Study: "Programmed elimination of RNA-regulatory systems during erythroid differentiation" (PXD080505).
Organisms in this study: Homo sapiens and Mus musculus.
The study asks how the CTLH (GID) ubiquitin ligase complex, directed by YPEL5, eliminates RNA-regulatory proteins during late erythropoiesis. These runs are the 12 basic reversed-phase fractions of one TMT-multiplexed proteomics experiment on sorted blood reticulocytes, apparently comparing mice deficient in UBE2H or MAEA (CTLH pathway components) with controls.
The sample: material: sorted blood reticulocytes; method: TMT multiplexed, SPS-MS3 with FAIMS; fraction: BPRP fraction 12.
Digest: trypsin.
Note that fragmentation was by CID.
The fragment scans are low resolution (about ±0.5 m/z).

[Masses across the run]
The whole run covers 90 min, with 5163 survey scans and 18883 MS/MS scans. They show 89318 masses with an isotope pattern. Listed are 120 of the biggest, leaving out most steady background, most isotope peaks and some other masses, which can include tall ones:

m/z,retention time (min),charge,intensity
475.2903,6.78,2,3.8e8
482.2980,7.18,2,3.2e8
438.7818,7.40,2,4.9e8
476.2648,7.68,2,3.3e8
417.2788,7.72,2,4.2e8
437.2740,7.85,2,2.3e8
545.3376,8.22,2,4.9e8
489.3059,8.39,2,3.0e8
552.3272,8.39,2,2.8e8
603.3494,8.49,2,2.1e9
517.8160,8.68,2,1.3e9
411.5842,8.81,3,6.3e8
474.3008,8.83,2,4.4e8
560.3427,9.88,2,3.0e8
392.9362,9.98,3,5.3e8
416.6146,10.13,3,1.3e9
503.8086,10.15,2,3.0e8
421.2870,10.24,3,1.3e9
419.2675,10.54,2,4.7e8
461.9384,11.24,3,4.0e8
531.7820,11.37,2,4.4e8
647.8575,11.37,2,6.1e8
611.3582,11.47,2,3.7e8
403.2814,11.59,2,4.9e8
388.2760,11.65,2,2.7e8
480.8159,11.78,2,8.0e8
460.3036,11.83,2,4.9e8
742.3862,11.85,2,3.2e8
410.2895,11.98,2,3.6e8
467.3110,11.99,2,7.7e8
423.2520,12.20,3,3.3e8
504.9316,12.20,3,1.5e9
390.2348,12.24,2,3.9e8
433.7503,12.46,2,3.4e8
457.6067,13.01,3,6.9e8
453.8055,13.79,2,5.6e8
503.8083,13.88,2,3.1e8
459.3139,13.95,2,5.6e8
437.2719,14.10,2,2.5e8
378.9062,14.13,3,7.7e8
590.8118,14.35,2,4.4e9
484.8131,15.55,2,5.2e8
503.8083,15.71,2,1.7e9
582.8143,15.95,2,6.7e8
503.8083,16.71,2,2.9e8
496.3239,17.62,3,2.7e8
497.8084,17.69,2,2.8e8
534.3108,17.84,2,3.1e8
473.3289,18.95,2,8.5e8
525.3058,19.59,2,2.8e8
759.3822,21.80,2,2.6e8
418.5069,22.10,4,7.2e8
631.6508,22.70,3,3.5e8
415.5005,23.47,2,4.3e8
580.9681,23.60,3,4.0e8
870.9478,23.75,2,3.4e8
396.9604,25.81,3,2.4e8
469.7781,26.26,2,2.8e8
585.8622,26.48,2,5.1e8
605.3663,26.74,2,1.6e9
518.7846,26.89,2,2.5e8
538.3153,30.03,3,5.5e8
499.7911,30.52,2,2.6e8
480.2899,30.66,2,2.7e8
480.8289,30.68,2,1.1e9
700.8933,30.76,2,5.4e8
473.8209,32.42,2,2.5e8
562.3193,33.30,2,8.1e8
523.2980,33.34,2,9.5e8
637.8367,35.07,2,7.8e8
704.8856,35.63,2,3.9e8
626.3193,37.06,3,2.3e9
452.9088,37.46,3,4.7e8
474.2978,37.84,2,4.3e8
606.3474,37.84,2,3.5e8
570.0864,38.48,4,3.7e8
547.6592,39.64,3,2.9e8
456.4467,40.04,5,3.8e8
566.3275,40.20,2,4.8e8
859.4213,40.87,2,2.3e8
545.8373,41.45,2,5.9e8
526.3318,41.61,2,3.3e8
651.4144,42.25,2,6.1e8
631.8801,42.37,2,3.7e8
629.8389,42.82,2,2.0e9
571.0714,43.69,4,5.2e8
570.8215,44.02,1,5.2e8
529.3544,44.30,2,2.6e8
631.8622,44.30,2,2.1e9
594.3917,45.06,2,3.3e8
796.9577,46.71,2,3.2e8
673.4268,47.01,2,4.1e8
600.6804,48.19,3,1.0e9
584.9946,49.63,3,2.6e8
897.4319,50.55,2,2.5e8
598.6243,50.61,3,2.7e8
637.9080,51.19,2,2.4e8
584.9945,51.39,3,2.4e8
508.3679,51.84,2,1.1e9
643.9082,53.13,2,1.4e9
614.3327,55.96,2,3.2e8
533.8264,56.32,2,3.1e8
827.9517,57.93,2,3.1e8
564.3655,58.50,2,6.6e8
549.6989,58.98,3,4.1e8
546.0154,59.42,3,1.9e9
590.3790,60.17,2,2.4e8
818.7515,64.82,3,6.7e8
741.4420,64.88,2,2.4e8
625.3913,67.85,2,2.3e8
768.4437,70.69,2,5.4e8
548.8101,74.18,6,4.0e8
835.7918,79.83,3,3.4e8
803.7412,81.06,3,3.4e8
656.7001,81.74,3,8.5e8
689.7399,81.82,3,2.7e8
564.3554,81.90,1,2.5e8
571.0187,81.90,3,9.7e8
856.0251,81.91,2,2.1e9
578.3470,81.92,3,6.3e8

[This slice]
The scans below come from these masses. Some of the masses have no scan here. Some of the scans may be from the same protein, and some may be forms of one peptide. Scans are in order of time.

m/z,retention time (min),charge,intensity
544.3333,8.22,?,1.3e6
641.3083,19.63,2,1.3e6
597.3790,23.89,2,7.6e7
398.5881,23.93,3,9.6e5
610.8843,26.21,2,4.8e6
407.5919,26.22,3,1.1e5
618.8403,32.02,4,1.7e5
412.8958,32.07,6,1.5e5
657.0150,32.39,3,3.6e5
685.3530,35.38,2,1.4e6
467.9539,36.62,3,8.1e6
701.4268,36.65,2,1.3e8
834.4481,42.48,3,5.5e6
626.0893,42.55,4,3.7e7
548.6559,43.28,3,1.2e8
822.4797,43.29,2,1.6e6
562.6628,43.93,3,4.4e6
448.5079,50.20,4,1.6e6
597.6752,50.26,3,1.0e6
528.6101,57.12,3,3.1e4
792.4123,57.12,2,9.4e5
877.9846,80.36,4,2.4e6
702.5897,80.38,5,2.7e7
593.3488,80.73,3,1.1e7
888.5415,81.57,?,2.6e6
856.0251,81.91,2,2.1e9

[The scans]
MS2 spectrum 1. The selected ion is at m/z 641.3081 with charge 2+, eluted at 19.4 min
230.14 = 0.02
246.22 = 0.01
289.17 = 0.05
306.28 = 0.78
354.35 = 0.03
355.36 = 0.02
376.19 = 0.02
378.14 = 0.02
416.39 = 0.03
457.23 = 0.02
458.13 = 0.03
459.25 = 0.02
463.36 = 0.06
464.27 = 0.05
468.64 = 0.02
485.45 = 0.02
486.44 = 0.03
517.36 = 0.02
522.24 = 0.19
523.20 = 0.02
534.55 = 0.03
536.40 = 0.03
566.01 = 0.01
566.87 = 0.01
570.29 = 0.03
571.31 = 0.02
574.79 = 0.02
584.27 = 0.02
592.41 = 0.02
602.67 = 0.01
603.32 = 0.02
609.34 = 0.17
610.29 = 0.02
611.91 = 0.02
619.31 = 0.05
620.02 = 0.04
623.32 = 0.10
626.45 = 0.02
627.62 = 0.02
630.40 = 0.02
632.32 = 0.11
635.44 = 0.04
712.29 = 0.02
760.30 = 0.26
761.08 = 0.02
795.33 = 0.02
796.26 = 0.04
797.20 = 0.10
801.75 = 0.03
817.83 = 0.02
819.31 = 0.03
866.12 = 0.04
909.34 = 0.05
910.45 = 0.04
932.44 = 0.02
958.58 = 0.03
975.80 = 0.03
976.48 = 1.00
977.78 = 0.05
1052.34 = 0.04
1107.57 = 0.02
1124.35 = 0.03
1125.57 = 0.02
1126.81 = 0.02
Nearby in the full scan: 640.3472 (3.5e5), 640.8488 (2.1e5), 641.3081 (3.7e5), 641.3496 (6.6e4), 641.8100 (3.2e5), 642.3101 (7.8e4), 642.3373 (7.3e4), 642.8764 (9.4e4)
Explained peaks: [(306.28, "y2+"), (522.24, "y4+"), (416.39, "b1+"), (517.36, "b2+"), (760.30, "b4+"), (976.48, "b6+"), (1107.57, "b7+"), (289.17, "y2-NH3+"), (619.31, "y5-H2O+"), (958.58, "b6-H2O+"), (632.32, "p-H2O++"), (523.20, "y4+ M+1")]
Proposed peptides:
1. [+229.1629]-WTQDTDMR (confidence 90%)
Protein: Beta-glucuronidase (Gusb, P12265)

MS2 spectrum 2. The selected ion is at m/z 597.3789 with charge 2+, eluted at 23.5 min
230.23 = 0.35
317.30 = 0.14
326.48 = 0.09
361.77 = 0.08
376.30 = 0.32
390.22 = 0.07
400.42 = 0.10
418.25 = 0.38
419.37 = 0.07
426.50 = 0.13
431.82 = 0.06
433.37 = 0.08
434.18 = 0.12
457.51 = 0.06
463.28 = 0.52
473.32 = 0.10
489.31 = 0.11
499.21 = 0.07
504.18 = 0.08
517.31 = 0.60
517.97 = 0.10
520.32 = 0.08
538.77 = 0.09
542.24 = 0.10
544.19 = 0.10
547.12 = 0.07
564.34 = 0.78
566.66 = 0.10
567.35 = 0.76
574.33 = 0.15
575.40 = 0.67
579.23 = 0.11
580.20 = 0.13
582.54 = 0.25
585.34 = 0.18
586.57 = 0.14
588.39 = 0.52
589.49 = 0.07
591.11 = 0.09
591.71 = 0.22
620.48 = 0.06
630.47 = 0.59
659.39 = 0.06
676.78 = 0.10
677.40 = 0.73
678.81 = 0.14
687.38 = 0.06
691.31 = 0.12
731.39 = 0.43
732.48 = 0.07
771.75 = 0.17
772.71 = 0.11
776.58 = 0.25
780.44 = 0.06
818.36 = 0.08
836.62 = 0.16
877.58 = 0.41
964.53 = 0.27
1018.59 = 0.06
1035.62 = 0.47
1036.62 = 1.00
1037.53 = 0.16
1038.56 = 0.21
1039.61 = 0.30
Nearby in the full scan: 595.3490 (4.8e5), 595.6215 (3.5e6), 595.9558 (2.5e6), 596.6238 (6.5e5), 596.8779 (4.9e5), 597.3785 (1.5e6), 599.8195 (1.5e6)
Explained peaks: [(376.30, "y1+"), (463.28, "y2+"), (564.34, "y3+"), (677.40, "y4+"), (776.58, "y5+"), (877.58, "y6+"), (317.30, "b1+"), (418.25, "b2+"), (517.31, "b3+"), (630.47, "b4+"), (731.39, "b5+"), (818.36, "b6+"), (659.39, "y4-H2O+"), (499.21, "b3-H2O+"), (390.22, "a2+"), (489.31, "a3+"), (588.39, "p-H2O++"), (419.37, "b2+ M+1"), (732.48, "b5+ M+1")]
Proposed peptides:
1. [+229.1629]-STVLTSK[+229.1629] (confidence 99%)
Protein: Hemoglobin subunit alpha (Hba, P01942) (or a close relative)

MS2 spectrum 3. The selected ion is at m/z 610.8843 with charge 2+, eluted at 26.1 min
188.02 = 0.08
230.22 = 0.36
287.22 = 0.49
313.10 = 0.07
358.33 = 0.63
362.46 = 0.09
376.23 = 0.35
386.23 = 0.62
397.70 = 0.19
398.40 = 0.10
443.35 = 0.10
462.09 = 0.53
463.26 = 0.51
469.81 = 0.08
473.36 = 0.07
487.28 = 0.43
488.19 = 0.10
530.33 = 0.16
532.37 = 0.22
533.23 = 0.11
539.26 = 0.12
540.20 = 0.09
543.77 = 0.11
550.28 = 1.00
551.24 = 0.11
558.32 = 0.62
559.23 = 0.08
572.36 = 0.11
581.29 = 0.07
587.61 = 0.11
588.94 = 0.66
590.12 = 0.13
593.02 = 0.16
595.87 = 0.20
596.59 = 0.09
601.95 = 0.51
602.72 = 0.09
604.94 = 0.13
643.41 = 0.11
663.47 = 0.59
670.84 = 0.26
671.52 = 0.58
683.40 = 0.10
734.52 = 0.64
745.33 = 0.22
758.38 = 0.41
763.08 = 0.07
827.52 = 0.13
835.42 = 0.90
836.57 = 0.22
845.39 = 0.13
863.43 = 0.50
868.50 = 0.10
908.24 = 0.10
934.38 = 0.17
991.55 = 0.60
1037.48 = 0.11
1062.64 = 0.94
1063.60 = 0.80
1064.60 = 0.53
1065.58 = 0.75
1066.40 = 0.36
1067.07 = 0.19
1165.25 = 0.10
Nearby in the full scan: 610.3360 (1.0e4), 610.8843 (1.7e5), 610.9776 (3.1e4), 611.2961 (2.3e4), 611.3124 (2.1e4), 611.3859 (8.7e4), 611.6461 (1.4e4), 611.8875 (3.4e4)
Explained peaks: [(376.23, "y1+"), (550.28, "y3+"), (663.47, "y4+"), (734.52, "y5+"), (835.42, "y6+"), (287.22, "b1+"), (386.23, "b2+"), (487.28, "b3+"), (558.32, "b4+"), (671.52, "b5+"), (758.38, "b6+"), (845.39, "b7+"), (532.37, "y3-H2O+"), (827.52, "b7-H2O+"), (530.33, "a4+"), (643.41, "a5+"), (358.33, "a2+ or y1-H2O+"), (601.95, "p-H2O++"), (488.19, "b3+ M+1"), (551.24, "y3+ M+1"), (559.23, "b4+ M+1"), (836.57, "y6+ M+1")]
Proposed peptides:
1. [+229.1629]-GVTALSSK[+229.1629] (confidence 99%)
Protein: AP-4 complex subunit epsilon-1 (Ap4e1, Q80V94)

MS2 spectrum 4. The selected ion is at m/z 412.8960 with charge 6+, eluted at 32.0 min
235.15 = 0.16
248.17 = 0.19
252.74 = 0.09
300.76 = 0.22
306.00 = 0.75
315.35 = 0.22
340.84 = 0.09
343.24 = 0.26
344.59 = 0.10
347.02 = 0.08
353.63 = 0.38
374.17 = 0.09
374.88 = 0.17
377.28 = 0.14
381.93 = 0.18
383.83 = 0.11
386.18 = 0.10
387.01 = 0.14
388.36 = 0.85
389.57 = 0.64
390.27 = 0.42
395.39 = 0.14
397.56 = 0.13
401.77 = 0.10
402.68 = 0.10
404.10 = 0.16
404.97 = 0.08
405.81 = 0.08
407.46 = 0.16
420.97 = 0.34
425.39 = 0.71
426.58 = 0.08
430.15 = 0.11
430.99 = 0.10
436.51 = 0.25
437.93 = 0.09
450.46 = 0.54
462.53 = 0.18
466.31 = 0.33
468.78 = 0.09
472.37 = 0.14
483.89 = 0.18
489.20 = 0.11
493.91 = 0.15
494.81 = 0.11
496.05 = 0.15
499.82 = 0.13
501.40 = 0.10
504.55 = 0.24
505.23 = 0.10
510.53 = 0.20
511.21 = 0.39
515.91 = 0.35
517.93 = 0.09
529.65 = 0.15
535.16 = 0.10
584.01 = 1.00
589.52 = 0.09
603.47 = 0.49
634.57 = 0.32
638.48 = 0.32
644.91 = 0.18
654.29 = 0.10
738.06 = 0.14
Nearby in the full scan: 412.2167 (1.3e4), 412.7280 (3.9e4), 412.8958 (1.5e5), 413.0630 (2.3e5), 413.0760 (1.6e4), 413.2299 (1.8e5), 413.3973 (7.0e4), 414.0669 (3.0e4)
Explained peaks: [(450.46, "y6++"), (584.01, "y9++"), (634.57, "y10++"), (343.24, "b1+"), (501.40, "b3+"), (638.48, "b4+"), (388.36, "b5++"), (603.47, "b9++"), (738.06, "b12++")]
Proposed peptides:
1. [+229.1629]-LASHHPADFTPAVHASLDK[+229.1629] (confidence 99%)
Protein: Hemoglobin subunit alpha (Hba, P01942) (or a close relative)

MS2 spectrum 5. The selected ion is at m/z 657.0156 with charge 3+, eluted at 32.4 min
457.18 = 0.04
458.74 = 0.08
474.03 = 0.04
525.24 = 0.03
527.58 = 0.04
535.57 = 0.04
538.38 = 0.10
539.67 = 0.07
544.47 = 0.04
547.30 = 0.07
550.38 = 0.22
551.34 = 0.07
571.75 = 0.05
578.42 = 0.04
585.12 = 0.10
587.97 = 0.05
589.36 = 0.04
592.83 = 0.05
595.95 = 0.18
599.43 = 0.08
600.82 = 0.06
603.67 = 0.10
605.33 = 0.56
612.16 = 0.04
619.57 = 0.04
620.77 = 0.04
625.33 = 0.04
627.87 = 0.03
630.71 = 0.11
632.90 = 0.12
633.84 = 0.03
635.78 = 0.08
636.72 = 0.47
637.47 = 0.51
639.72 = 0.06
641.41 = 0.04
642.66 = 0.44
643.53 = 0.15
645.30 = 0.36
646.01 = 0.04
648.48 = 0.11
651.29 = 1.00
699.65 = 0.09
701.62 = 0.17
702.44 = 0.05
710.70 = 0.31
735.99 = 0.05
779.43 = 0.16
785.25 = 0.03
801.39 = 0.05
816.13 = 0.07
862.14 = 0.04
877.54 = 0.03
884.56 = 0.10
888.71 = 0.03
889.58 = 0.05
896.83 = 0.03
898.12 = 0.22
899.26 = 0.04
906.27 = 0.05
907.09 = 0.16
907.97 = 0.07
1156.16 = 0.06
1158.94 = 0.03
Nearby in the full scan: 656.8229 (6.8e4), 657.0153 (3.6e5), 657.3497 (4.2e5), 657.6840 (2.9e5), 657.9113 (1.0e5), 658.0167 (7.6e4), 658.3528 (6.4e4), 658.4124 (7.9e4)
Explained peaks: [(550.38, "y4+"), (801.39, "y7+"), (458.74, "y8++"), (636.72, "y11++"), (735.99, "y13++"), (585.12, "b8++"), (710.70, "b11++"), (898.12, "b14++"), (779.43, "b5-NH3+"), (632.90, "b10-H2O++"), (701.62, "b11-H2O++"), (651.29, "p-H2O+++"), (551.34, "y4+ M+1")]
Proposed peptides:
1. [+229.1629]-IRPTVQEDGGDVIYR plus a sodium ion in place of a proton (+21.982 Da), site not determined (confidence 90%)
Protein: NFU1 iron-sulfur cluster scaffold homolog, mitochondrial (Nfu1, Q9QZ23)

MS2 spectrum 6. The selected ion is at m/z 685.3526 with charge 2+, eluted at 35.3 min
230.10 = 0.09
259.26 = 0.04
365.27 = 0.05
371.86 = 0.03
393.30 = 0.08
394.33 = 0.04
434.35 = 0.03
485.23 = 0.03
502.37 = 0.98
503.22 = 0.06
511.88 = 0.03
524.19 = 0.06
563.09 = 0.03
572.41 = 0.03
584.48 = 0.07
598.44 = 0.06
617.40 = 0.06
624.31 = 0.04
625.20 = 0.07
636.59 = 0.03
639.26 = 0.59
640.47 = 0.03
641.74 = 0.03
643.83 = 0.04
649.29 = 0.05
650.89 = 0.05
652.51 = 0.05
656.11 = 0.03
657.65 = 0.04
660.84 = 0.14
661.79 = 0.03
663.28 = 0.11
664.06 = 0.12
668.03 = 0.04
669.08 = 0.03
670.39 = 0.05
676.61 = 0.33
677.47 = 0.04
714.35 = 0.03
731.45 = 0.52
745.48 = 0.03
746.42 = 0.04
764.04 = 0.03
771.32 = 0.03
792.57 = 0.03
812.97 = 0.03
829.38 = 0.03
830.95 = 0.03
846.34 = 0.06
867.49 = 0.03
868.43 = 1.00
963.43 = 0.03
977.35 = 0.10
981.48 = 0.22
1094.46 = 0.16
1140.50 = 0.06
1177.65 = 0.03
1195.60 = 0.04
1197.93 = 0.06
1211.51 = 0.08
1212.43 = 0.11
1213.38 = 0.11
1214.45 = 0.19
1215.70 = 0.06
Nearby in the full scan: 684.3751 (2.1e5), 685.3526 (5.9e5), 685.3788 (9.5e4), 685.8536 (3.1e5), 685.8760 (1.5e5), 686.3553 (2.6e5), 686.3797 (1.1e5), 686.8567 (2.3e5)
Explained peaks: [(502.37, "y4+"), (617.40, "y5+"), (731.45, "y6+"), (977.35, "y8+"), (393.30, "b1+"), (639.26, "b3+"), (868.43, "b5+"), (981.48, "b6+"), (1094.46, "b7+"), (1195.60, "b8+"), (259.26, "y2-NH3+"), (714.35, "y6-NH3+"), (829.38, "y7-NH3+"), (963.43, "b6-H2O+"), (1177.65, "b8-H2O+"), (365.27, "a1+"), (676.61, "p-H2O++"), (503.22, "y4+ M+1")]
Proposed peptides:
1. [+229.1629]-YMDNDLITR (confidence 99%)
Protein: 26S proteasome non-ATPase regulatory subunit 6 (Psmd6, Q99JI4)

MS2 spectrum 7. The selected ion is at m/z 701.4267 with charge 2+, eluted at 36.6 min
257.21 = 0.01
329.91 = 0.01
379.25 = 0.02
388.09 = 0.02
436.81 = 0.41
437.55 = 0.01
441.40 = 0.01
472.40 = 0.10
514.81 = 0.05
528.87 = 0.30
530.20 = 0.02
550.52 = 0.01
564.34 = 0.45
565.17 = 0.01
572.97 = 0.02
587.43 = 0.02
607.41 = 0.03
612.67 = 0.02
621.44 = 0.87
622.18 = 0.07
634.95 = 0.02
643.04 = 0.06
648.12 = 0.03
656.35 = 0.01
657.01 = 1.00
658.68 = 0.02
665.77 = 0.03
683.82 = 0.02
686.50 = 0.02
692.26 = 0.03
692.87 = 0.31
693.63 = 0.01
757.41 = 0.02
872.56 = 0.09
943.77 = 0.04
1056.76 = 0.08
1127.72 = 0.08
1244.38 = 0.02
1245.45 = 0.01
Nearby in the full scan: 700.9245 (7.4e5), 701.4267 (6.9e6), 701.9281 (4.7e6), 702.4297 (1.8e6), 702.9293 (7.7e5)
Explained peaks: [(587.43, "b1+"), (686.50, "b2+"), (757.41, "b3+"), (872.56, "b4+"), (943.77, "b5+"), (472.40, "b5++"), (1056.76, "b6+"), (528.87, "b6++"), (1127.72, "b7+"), (564.34, "b7++"), (621.44, "b8++"), (657.01, "b9++")]
Proposed peptides:
1. [+229.1629]-K[+229.1629]VADALANAA (confidence 99%)
Protein: a variant or close relative of Hemoglobin subunit alpha (Hba, P01942)

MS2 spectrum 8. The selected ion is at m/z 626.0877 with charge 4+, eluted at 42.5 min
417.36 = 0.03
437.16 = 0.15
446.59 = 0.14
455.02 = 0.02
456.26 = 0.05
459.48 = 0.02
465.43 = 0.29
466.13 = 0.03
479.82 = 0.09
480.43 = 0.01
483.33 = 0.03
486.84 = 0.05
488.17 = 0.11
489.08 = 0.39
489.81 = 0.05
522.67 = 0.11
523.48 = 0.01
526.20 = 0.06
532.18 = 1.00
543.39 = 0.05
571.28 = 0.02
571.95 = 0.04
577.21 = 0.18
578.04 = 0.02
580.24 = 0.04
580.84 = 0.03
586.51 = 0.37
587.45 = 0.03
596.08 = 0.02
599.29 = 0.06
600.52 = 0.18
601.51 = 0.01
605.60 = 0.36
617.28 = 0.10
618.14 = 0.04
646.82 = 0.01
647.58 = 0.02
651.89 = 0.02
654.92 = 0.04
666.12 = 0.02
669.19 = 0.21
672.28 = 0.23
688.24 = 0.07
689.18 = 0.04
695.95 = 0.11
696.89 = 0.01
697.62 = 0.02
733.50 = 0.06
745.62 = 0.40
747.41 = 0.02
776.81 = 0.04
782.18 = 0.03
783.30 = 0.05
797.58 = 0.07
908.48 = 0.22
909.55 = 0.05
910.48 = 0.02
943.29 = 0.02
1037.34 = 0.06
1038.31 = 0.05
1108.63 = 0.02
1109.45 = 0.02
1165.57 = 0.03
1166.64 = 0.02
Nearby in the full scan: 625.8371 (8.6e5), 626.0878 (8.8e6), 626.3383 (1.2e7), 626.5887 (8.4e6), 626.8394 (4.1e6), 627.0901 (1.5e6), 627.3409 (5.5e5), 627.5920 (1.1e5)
Explained peaks: [(417.36, "y3+"), (488.17, "y4+"), (617.28, "y5+"), (745.62, "y7+"), (908.48, "y8+"), (1037.34, "y9+"), (1165.57, "y11+"), (651.89, "y12++"), (486.84, "b5++"), (543.39, "b6++"), (600.52, "b8++"), (669.19, "b9++"), (697.62, "b10++"), (465.43, "b10+++"), (489.08, "b11+++"), (797.58, "b12++"), (532.18, "b12+++"), (586.51, "b13+++"), (605.60, "b14+++"), (672.28, "b16+++"), (695.95, "b17+++"), (599.29, "y5-H2O+"), (618.14, "y5+ M+1"), (909.55, "y8+ M+1"), (1038.31, "y9+ M+1"), (1166.64, "y11+ M+1")]
Proposed peptides:
1. [+229.1629]-AAWGK[+229.1629]IGGHGAEYGAEALER (confidence 99%)
Protein: Hemoglobin subunit alpha (Hba, P01942) (or a close relative)

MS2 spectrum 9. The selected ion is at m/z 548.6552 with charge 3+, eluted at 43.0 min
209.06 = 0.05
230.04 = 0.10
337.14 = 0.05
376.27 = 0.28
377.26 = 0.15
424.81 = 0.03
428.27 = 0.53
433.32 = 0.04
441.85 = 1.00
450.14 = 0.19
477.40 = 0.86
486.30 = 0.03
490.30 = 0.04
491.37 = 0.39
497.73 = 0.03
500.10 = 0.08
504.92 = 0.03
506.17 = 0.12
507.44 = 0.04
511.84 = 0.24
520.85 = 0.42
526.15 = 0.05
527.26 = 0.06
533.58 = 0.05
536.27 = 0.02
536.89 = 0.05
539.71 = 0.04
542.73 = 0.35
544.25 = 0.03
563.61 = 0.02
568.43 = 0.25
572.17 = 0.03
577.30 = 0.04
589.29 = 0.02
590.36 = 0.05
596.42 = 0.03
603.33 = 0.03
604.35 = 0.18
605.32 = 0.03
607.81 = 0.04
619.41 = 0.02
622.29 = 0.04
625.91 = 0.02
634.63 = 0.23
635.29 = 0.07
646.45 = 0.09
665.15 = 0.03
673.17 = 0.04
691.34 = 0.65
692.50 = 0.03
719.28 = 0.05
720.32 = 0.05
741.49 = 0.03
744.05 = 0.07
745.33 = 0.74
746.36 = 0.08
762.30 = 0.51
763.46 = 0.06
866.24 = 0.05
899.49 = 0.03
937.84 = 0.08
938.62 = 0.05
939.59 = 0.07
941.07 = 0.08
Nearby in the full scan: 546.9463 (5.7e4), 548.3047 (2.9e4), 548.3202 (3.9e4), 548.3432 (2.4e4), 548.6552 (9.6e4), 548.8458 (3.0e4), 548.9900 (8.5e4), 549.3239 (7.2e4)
Explained peaks: [(376.27, "y1+"), (491.37, "y2+"), (604.35, "y3+"), (691.34, "y4+"), (762.30, "y5+"), (899.49, "y6+"), (646.45, "b4+"), (745.33, "b5+"), (441.85, "b6++"), (477.40, "b7++"), (520.85, "b8++"), (577.30, "b9++"), (511.84, "b8-H2O++"), (568.43, "b9-H2O++"), (450.14, "y6++ or a2+"), (634.63, "y10++ or b10++"), (542.73, "p-H2O+++"), (605.32, "y3+ M+1"), (692.50, "y4+ M+1"), (746.36, "b5+ M+1"), (763.46, "y5+ M+1")]
Proposed peptides:
1. [+229.1629]-FTPAVHASLDK[+229.1629] (confidence 99%)
Protein: Hemoglobin subunit alpha (Hba, P01942) (or a close relative)

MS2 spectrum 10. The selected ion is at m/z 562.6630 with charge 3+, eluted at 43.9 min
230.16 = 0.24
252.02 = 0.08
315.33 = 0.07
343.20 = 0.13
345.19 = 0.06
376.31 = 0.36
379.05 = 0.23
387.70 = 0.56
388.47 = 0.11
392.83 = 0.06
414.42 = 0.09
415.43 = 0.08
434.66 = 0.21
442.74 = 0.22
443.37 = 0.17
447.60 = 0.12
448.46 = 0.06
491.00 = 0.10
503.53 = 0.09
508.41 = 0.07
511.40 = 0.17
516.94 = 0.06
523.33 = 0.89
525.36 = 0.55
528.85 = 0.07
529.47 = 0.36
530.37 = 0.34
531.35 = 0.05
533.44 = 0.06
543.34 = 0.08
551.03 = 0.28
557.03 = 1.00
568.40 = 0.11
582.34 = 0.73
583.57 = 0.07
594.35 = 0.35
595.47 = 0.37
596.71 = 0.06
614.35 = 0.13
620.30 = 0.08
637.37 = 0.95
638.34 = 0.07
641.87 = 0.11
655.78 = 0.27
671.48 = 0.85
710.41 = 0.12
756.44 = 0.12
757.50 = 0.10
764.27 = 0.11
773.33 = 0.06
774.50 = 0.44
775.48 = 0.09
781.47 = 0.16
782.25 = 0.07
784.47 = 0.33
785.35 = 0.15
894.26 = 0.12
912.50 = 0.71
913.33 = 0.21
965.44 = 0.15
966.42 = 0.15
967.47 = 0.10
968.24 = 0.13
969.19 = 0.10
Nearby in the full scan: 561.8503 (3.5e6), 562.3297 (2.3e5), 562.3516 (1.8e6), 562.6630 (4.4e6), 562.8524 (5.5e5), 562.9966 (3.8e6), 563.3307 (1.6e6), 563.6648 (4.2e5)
Explained peaks: [(376.31, "y1+"), (523.33, "y2+"), (637.37, "y3+"), (774.50, "y4+"), (387.70, "y4++"), (508.41, "y6++"), (345.19, "b1+"), (543.34, "b3+"), (614.35, "b4+"), (784.47, "b6+"), (392.83, "b6++"), (912.50, "b7+"), (582.34, "b9++"), (655.78, "b10++"), (756.44, "y4-H2O+"), (525.36, "b8++ or b3-H2O+"), (671.48, "y10++ or b5+"), (557.03, "p-H2O+++"), (638.34, "y3+ M+1"), (775.48, "y4+ M+1"), (785.35, "b6+ M+1"), (913.33, "b7+ M+1")]
Proposed peptides:
1. [+229.1629]-DVVAGIQHNFK[+229.1629] (confidence 99%)
Protein: 5'-nucleotidase domain-containing protein 1 (Nt5dc1, Q8C5P5)

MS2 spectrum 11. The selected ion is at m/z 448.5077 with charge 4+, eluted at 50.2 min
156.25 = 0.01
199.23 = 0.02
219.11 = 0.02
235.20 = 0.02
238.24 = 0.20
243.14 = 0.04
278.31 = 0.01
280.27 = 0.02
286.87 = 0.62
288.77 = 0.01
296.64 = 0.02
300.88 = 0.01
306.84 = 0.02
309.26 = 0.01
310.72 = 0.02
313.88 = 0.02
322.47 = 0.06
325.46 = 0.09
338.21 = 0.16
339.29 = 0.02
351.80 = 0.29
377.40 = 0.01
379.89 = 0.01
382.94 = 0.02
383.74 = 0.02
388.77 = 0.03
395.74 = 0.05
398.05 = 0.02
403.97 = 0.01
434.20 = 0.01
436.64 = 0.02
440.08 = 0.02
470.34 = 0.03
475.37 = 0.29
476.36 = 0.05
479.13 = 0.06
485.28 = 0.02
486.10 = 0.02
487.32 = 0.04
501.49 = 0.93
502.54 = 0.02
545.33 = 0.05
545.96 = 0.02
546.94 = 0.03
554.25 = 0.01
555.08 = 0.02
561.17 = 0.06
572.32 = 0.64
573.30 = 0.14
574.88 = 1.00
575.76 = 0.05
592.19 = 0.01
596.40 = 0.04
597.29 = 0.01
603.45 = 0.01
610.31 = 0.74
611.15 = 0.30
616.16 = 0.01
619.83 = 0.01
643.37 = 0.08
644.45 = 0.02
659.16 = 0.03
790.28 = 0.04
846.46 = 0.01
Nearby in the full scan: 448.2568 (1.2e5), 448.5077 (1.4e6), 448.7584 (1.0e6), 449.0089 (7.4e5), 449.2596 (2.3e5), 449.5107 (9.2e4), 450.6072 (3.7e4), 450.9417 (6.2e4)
Explained peaks: [(338.21, "y2+"), (475.37, "y3+"), (238.24, "y3++"), (572.32, "y4+"), (286.87, "y4++"), (643.37, "y5+"), (790.28, "y6+"), (395.74, "y6++"), (545.33, "y8++"), (351.80, "b2++"), (501.49, "b4++"), (574.88, "b5++"), (610.31, "b6++"), (659.16, "b7++"), (476.36, "y3+ M+1"), (573.30, "y4+ M+1"), (644.45, "y5+ M+1")]
Proposed peptides:
1. [+229.1629]-K[+229.1629]DWLFAPHYR (confidence 99%)
Protein: 26S proteasome non-ATPase regulatory subunit 6 (Psmd6, Q99JI4)

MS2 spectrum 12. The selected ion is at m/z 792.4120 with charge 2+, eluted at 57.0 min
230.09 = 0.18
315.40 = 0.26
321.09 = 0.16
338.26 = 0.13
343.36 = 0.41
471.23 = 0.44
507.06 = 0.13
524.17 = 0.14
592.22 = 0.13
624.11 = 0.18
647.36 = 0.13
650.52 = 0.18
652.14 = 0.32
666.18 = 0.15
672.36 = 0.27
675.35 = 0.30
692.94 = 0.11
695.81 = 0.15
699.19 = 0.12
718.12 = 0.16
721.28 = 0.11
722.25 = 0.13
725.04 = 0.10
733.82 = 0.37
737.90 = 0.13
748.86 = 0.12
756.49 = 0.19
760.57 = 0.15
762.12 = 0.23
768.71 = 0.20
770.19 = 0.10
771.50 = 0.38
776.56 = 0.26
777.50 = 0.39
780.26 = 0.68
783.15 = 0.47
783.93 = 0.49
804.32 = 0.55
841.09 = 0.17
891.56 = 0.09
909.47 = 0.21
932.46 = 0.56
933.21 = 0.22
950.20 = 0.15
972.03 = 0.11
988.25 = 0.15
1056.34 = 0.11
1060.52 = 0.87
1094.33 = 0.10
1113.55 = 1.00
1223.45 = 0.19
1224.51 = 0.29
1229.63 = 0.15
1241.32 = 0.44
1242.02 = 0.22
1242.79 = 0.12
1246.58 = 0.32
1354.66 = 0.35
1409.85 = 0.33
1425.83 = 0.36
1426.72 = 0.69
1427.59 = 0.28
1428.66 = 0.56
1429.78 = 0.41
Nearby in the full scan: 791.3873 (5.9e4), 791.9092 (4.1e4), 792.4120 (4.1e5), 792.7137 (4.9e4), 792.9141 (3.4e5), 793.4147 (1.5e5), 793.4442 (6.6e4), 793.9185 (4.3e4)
Explained peaks: [(338.26, "y2+"), (524.17, "y3+"), (652.14, "y4+"), (780.26, "y5+"), (909.47, "y6+"), (1056.34, "y7+"), (1113.55, "y8+"), (1241.32, "y9+"), (343.36, "b1+"), (471.23, "b2+"), (675.35, "b4+"), (804.32, "b5+"), (932.46, "b6+"), (1060.52, "b7+"), (1246.58, "b8+"), (1409.85, "b9+"), (321.09, "y2-NH3+"), (1223.45, "y9-H2O+"), (1224.51, "y9-NH3+"), (1229.63, "b8-NH3+"), (315.40, "a1+"), (647.36, "a4+"), (783.15, "p-H2O++")]
Proposed peptides:
1. [+229.1629]-LQGFEQQWYR (confidence 99%)
Protein: Beta-glucuronidase (Gusb, P12265)

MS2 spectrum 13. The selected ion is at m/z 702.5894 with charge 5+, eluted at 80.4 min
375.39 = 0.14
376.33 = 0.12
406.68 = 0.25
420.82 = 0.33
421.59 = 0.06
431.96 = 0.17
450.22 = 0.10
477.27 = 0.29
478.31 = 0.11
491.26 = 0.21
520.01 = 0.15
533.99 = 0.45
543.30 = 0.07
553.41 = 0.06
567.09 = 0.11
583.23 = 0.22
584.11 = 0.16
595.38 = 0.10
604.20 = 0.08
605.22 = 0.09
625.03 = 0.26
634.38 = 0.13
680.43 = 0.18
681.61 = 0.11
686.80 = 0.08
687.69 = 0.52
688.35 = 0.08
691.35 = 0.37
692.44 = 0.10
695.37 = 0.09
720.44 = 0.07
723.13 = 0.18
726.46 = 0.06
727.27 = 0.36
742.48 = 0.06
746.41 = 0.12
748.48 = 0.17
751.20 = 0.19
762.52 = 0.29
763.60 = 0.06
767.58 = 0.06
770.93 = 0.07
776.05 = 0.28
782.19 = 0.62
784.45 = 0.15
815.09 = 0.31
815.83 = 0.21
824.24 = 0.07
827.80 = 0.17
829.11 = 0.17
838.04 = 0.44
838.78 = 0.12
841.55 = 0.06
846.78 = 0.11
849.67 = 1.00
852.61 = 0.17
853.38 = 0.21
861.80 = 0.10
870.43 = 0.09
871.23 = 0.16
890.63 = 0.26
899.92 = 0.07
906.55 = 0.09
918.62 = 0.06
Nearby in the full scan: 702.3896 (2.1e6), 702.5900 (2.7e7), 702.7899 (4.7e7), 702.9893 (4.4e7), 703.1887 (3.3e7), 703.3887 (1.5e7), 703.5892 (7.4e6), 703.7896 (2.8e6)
Relative to scan 9, the neutral mass is about 1864.97 Da heavier. Recurring here: that scan's y2+, y3+, y4+ and y5+.
Explained peaks: [(491.26, "y2+"), (604.20, "y3+"), (691.35, "y4+"), (762.52, "y5+"), (849.67, "y14++"), (815.09, "y21+++"), (543.30, "b3+"), (680.43, "b4+"), (420.82, "b5++"), (477.27, "b6++"), (533.99, "b7++"), (906.55, "b14++"), (782.19, "y20+++ or b19+++"), (838.04, "b13++ or b21+++"), (692.44, "y4+ M+1"), (763.60, "y5+ M+1")]
Proposed peptides:
1. [+229.1629]-LLSHC[+57.0215]LLVTLASHHPADFTPAVHASLDK[+229.1629] (confidence 99%)
Protein: Hemoglobin subunit alpha (Hba, P01942) (or a close relative)

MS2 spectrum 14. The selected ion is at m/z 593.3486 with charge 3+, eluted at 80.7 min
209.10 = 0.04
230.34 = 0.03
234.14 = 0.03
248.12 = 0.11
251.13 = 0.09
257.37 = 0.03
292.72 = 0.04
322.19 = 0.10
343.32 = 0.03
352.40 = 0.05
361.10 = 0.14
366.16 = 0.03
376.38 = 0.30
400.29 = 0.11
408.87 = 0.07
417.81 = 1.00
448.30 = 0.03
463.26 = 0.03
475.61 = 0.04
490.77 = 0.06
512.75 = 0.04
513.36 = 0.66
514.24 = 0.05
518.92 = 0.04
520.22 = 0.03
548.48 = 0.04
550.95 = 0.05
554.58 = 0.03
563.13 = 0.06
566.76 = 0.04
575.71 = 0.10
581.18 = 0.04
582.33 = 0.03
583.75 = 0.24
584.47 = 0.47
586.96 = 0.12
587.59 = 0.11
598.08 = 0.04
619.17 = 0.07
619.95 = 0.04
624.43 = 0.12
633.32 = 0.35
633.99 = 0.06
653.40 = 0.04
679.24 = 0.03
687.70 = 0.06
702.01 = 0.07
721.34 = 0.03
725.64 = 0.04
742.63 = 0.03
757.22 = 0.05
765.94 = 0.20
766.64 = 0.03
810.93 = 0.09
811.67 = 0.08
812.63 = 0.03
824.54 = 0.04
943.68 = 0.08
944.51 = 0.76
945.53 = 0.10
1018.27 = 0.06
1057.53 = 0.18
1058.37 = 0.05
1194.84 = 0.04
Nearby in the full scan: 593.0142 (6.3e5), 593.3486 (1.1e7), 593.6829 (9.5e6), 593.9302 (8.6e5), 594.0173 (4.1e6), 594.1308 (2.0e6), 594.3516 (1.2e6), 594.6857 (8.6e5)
Explained peaks: [(376.38, "y1+"), (513.36, "y2+"), (584.47, "y3+"), (292.72, "y3++"), (721.34, "y4+"), (361.10, "y4++"), (417.81, "y5++"), (518.92, "y7++"), (575.71, "y8++"), (742.63, "b6+"), (944.51, "b8+"), (1057.53, "b9+"), (1194.84, "b10+"), (598.08, "b10++"), (633.32, "b11++"), (624.43, "b11-H2O++"), (587.59, "p-H2O+++"), (514.24, "y2+ M+1"), (945.53, "b8+ M+1"), (1058.37, "b9+ M+1")]
Proposed peptides:
1. [+229.1629]-GALSALSDLHAHK[+229.1629] (confidence 99%)
Protein: Hemoglobin subunit alpha (Hba, P01942) (or a close relative)

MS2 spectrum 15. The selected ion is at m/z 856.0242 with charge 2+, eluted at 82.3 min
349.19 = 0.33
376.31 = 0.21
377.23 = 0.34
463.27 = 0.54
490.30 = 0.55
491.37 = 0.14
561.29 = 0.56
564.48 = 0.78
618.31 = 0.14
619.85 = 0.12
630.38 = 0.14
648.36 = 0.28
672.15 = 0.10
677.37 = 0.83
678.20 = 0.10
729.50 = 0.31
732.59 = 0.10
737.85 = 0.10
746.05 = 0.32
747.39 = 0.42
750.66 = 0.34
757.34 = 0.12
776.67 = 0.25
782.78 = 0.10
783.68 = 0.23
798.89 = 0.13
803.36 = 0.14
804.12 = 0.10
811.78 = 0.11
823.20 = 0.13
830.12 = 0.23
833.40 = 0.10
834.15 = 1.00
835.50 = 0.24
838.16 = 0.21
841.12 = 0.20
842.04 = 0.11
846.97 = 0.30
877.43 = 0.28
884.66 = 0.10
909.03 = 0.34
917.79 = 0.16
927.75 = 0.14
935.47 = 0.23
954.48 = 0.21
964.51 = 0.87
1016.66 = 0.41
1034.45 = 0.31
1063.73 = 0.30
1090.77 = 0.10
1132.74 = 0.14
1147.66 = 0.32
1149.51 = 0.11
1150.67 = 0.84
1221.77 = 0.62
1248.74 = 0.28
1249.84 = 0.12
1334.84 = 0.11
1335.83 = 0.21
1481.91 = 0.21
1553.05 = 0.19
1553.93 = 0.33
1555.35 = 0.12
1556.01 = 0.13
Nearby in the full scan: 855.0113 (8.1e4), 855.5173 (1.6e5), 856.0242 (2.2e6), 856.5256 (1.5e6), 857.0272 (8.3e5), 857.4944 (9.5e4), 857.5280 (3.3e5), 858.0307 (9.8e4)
Explained peaks: [(376.31, "y1+"), (463.27, "y2+"), (564.48, "y3+"), (677.37, "y4+"), (877.43, "y6+"), (964.51, "y7+"), (1063.73, "y8+"), (1150.67, "y9+"), (1221.77, "y10+"), (1334.84, "y11+"), (377.23, "b1+"), (490.30, "b2+"), (561.29, "b3+"), (648.36, "b4+"), (747.39, "b5+"), (935.47, "b7+"), (1034.45, "b8+"), (1147.66, "b9+"), (1248.74, "b10+"), (1335.83, "b11+"), (630.38, "b4-H2O+"), (729.50, "b5-H2O+"), (349.19, "a1+"), (846.97, "p-H2O++"), (491.37, "b2+ M+1"), (678.20, "y4+ M+1"), (1249.84, "b10+ M+1")]
Proposed peptides:
1. [+229.1629]-FLASVSTVLTSK[+229.1629] (confidence 50%)
2. [+229.1629]-FIASVSTVLTSK[+229.1629] (confidence 50%)
Protein: Hemoglobin subunit alpha (Hba, P01942) (or a close relative)

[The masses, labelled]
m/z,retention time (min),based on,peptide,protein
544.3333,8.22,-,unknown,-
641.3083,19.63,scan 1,[+229.1629]-WTQDTDMR,Gusb
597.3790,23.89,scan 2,[+229.1629]-STVLTSK[+229.1629],Hba (or a close relative)
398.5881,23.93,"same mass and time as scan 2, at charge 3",[+229.1629]-STVLTSK[+229.1629],Hba (or a close relative)
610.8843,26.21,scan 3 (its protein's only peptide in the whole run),[+229.1629]-GVTALSSK[+229.1629],Ap4e1 (rests on one peptide)
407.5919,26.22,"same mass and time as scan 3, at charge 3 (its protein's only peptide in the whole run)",[+229.1629]-GVTALSSK[+229.1629],Ap4e1 (rests on one peptide)
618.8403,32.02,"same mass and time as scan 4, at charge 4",[+229.1629]-LASHHPADFTPAVHASLDK[+229.1629],Hba (or a close relative)
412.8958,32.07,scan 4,[+229.1629]-LASHHPADFTPAVHASLDK[+229.1629],Hba (or a close relative)
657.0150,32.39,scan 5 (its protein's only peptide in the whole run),"[+229.1629]-IRPTVQEDGGDVIYR, carrying a sodium ion in place of a proton (+21.982 Da) at an undetermined site",Nfu1 (rests on one peptide)
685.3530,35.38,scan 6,[+229.1629]-YMDNDLITR,Psmd6
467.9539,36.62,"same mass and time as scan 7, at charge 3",[+229.1629]-K[+229.1629]VADALANAA,a variant or close relative of Hba
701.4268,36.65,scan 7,[+229.1629]-K[+229.1629]VADALANAA,a variant or close relative of Hba
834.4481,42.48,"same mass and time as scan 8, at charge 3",[+229.1629]-AAWGK[+229.1629]IGGHGAEYGAEALER,Hba (or a close relative)
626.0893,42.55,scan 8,[+229.1629]-AAWGK[+229.1629]IGGHGAEYGAEALER,Hba (or a close relative)
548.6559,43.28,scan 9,[+229.1629]-FTPAVHASLDK[+229.1629],Hba (or a close relative)
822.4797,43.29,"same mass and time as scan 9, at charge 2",[+229.1629]-FTPAVHASLDK[+229.1629],Hba (or a close relative)
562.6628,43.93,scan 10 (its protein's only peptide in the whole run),[+229.1629]-DVVAGIQHNFK[+229.1629],Nt5dc1 (rests on one peptide)
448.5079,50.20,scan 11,[+229.1629]-K[+229.1629]DWLFAPHYR,Psmd6
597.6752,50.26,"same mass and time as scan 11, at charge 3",[+229.1629]-K[+229.1629]DWLFAPHYR,Psmd6
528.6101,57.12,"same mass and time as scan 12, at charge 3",[+229.1629]-LQGFEQQWYR,Gusb
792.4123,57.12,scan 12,[+229.1629]-LQGFEQQWYR,Gusb
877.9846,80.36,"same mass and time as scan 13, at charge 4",[+229.1629]-LLSHC[+57.0215]LLVTLASHHPADFTPAVHASLDK[+229.1629],Hba (or a close relative)
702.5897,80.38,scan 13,[+229.1629]-LLSHC[+57.0215]LLVTLASHHPADFTPAVHASLDK[+229.1629],Hba (or a close relative)
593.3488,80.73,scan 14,[+229.1629]-GALSALSDLHAHK[+229.1629],Hba (or a close relative)
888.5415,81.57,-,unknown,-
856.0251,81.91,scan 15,[+229.1629]-FLASVSTVLTSK[+229.1629] (I or L uncertain),Hba (or a close relative)

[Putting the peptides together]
- Scans 1 and 12: 2 peptides of Beta-glucuronidase (Gusb, P12265). These scans cover residues 56-65 and 111-118 of its 648 residues.
- Scans 2, 4, 7, 8, 9, 13, 14 and 15: 8 peptides of Hemoglobin subunit alpha (Hba, P01942) or of its close relatives.
- Scans 6 and 11: 2 peptides of 26S proteasome non-ATPase regulatory subunit 6 (Psmd6, Q99JI4). These scans cover residues 151-159 and 284-293 of its 389 residues.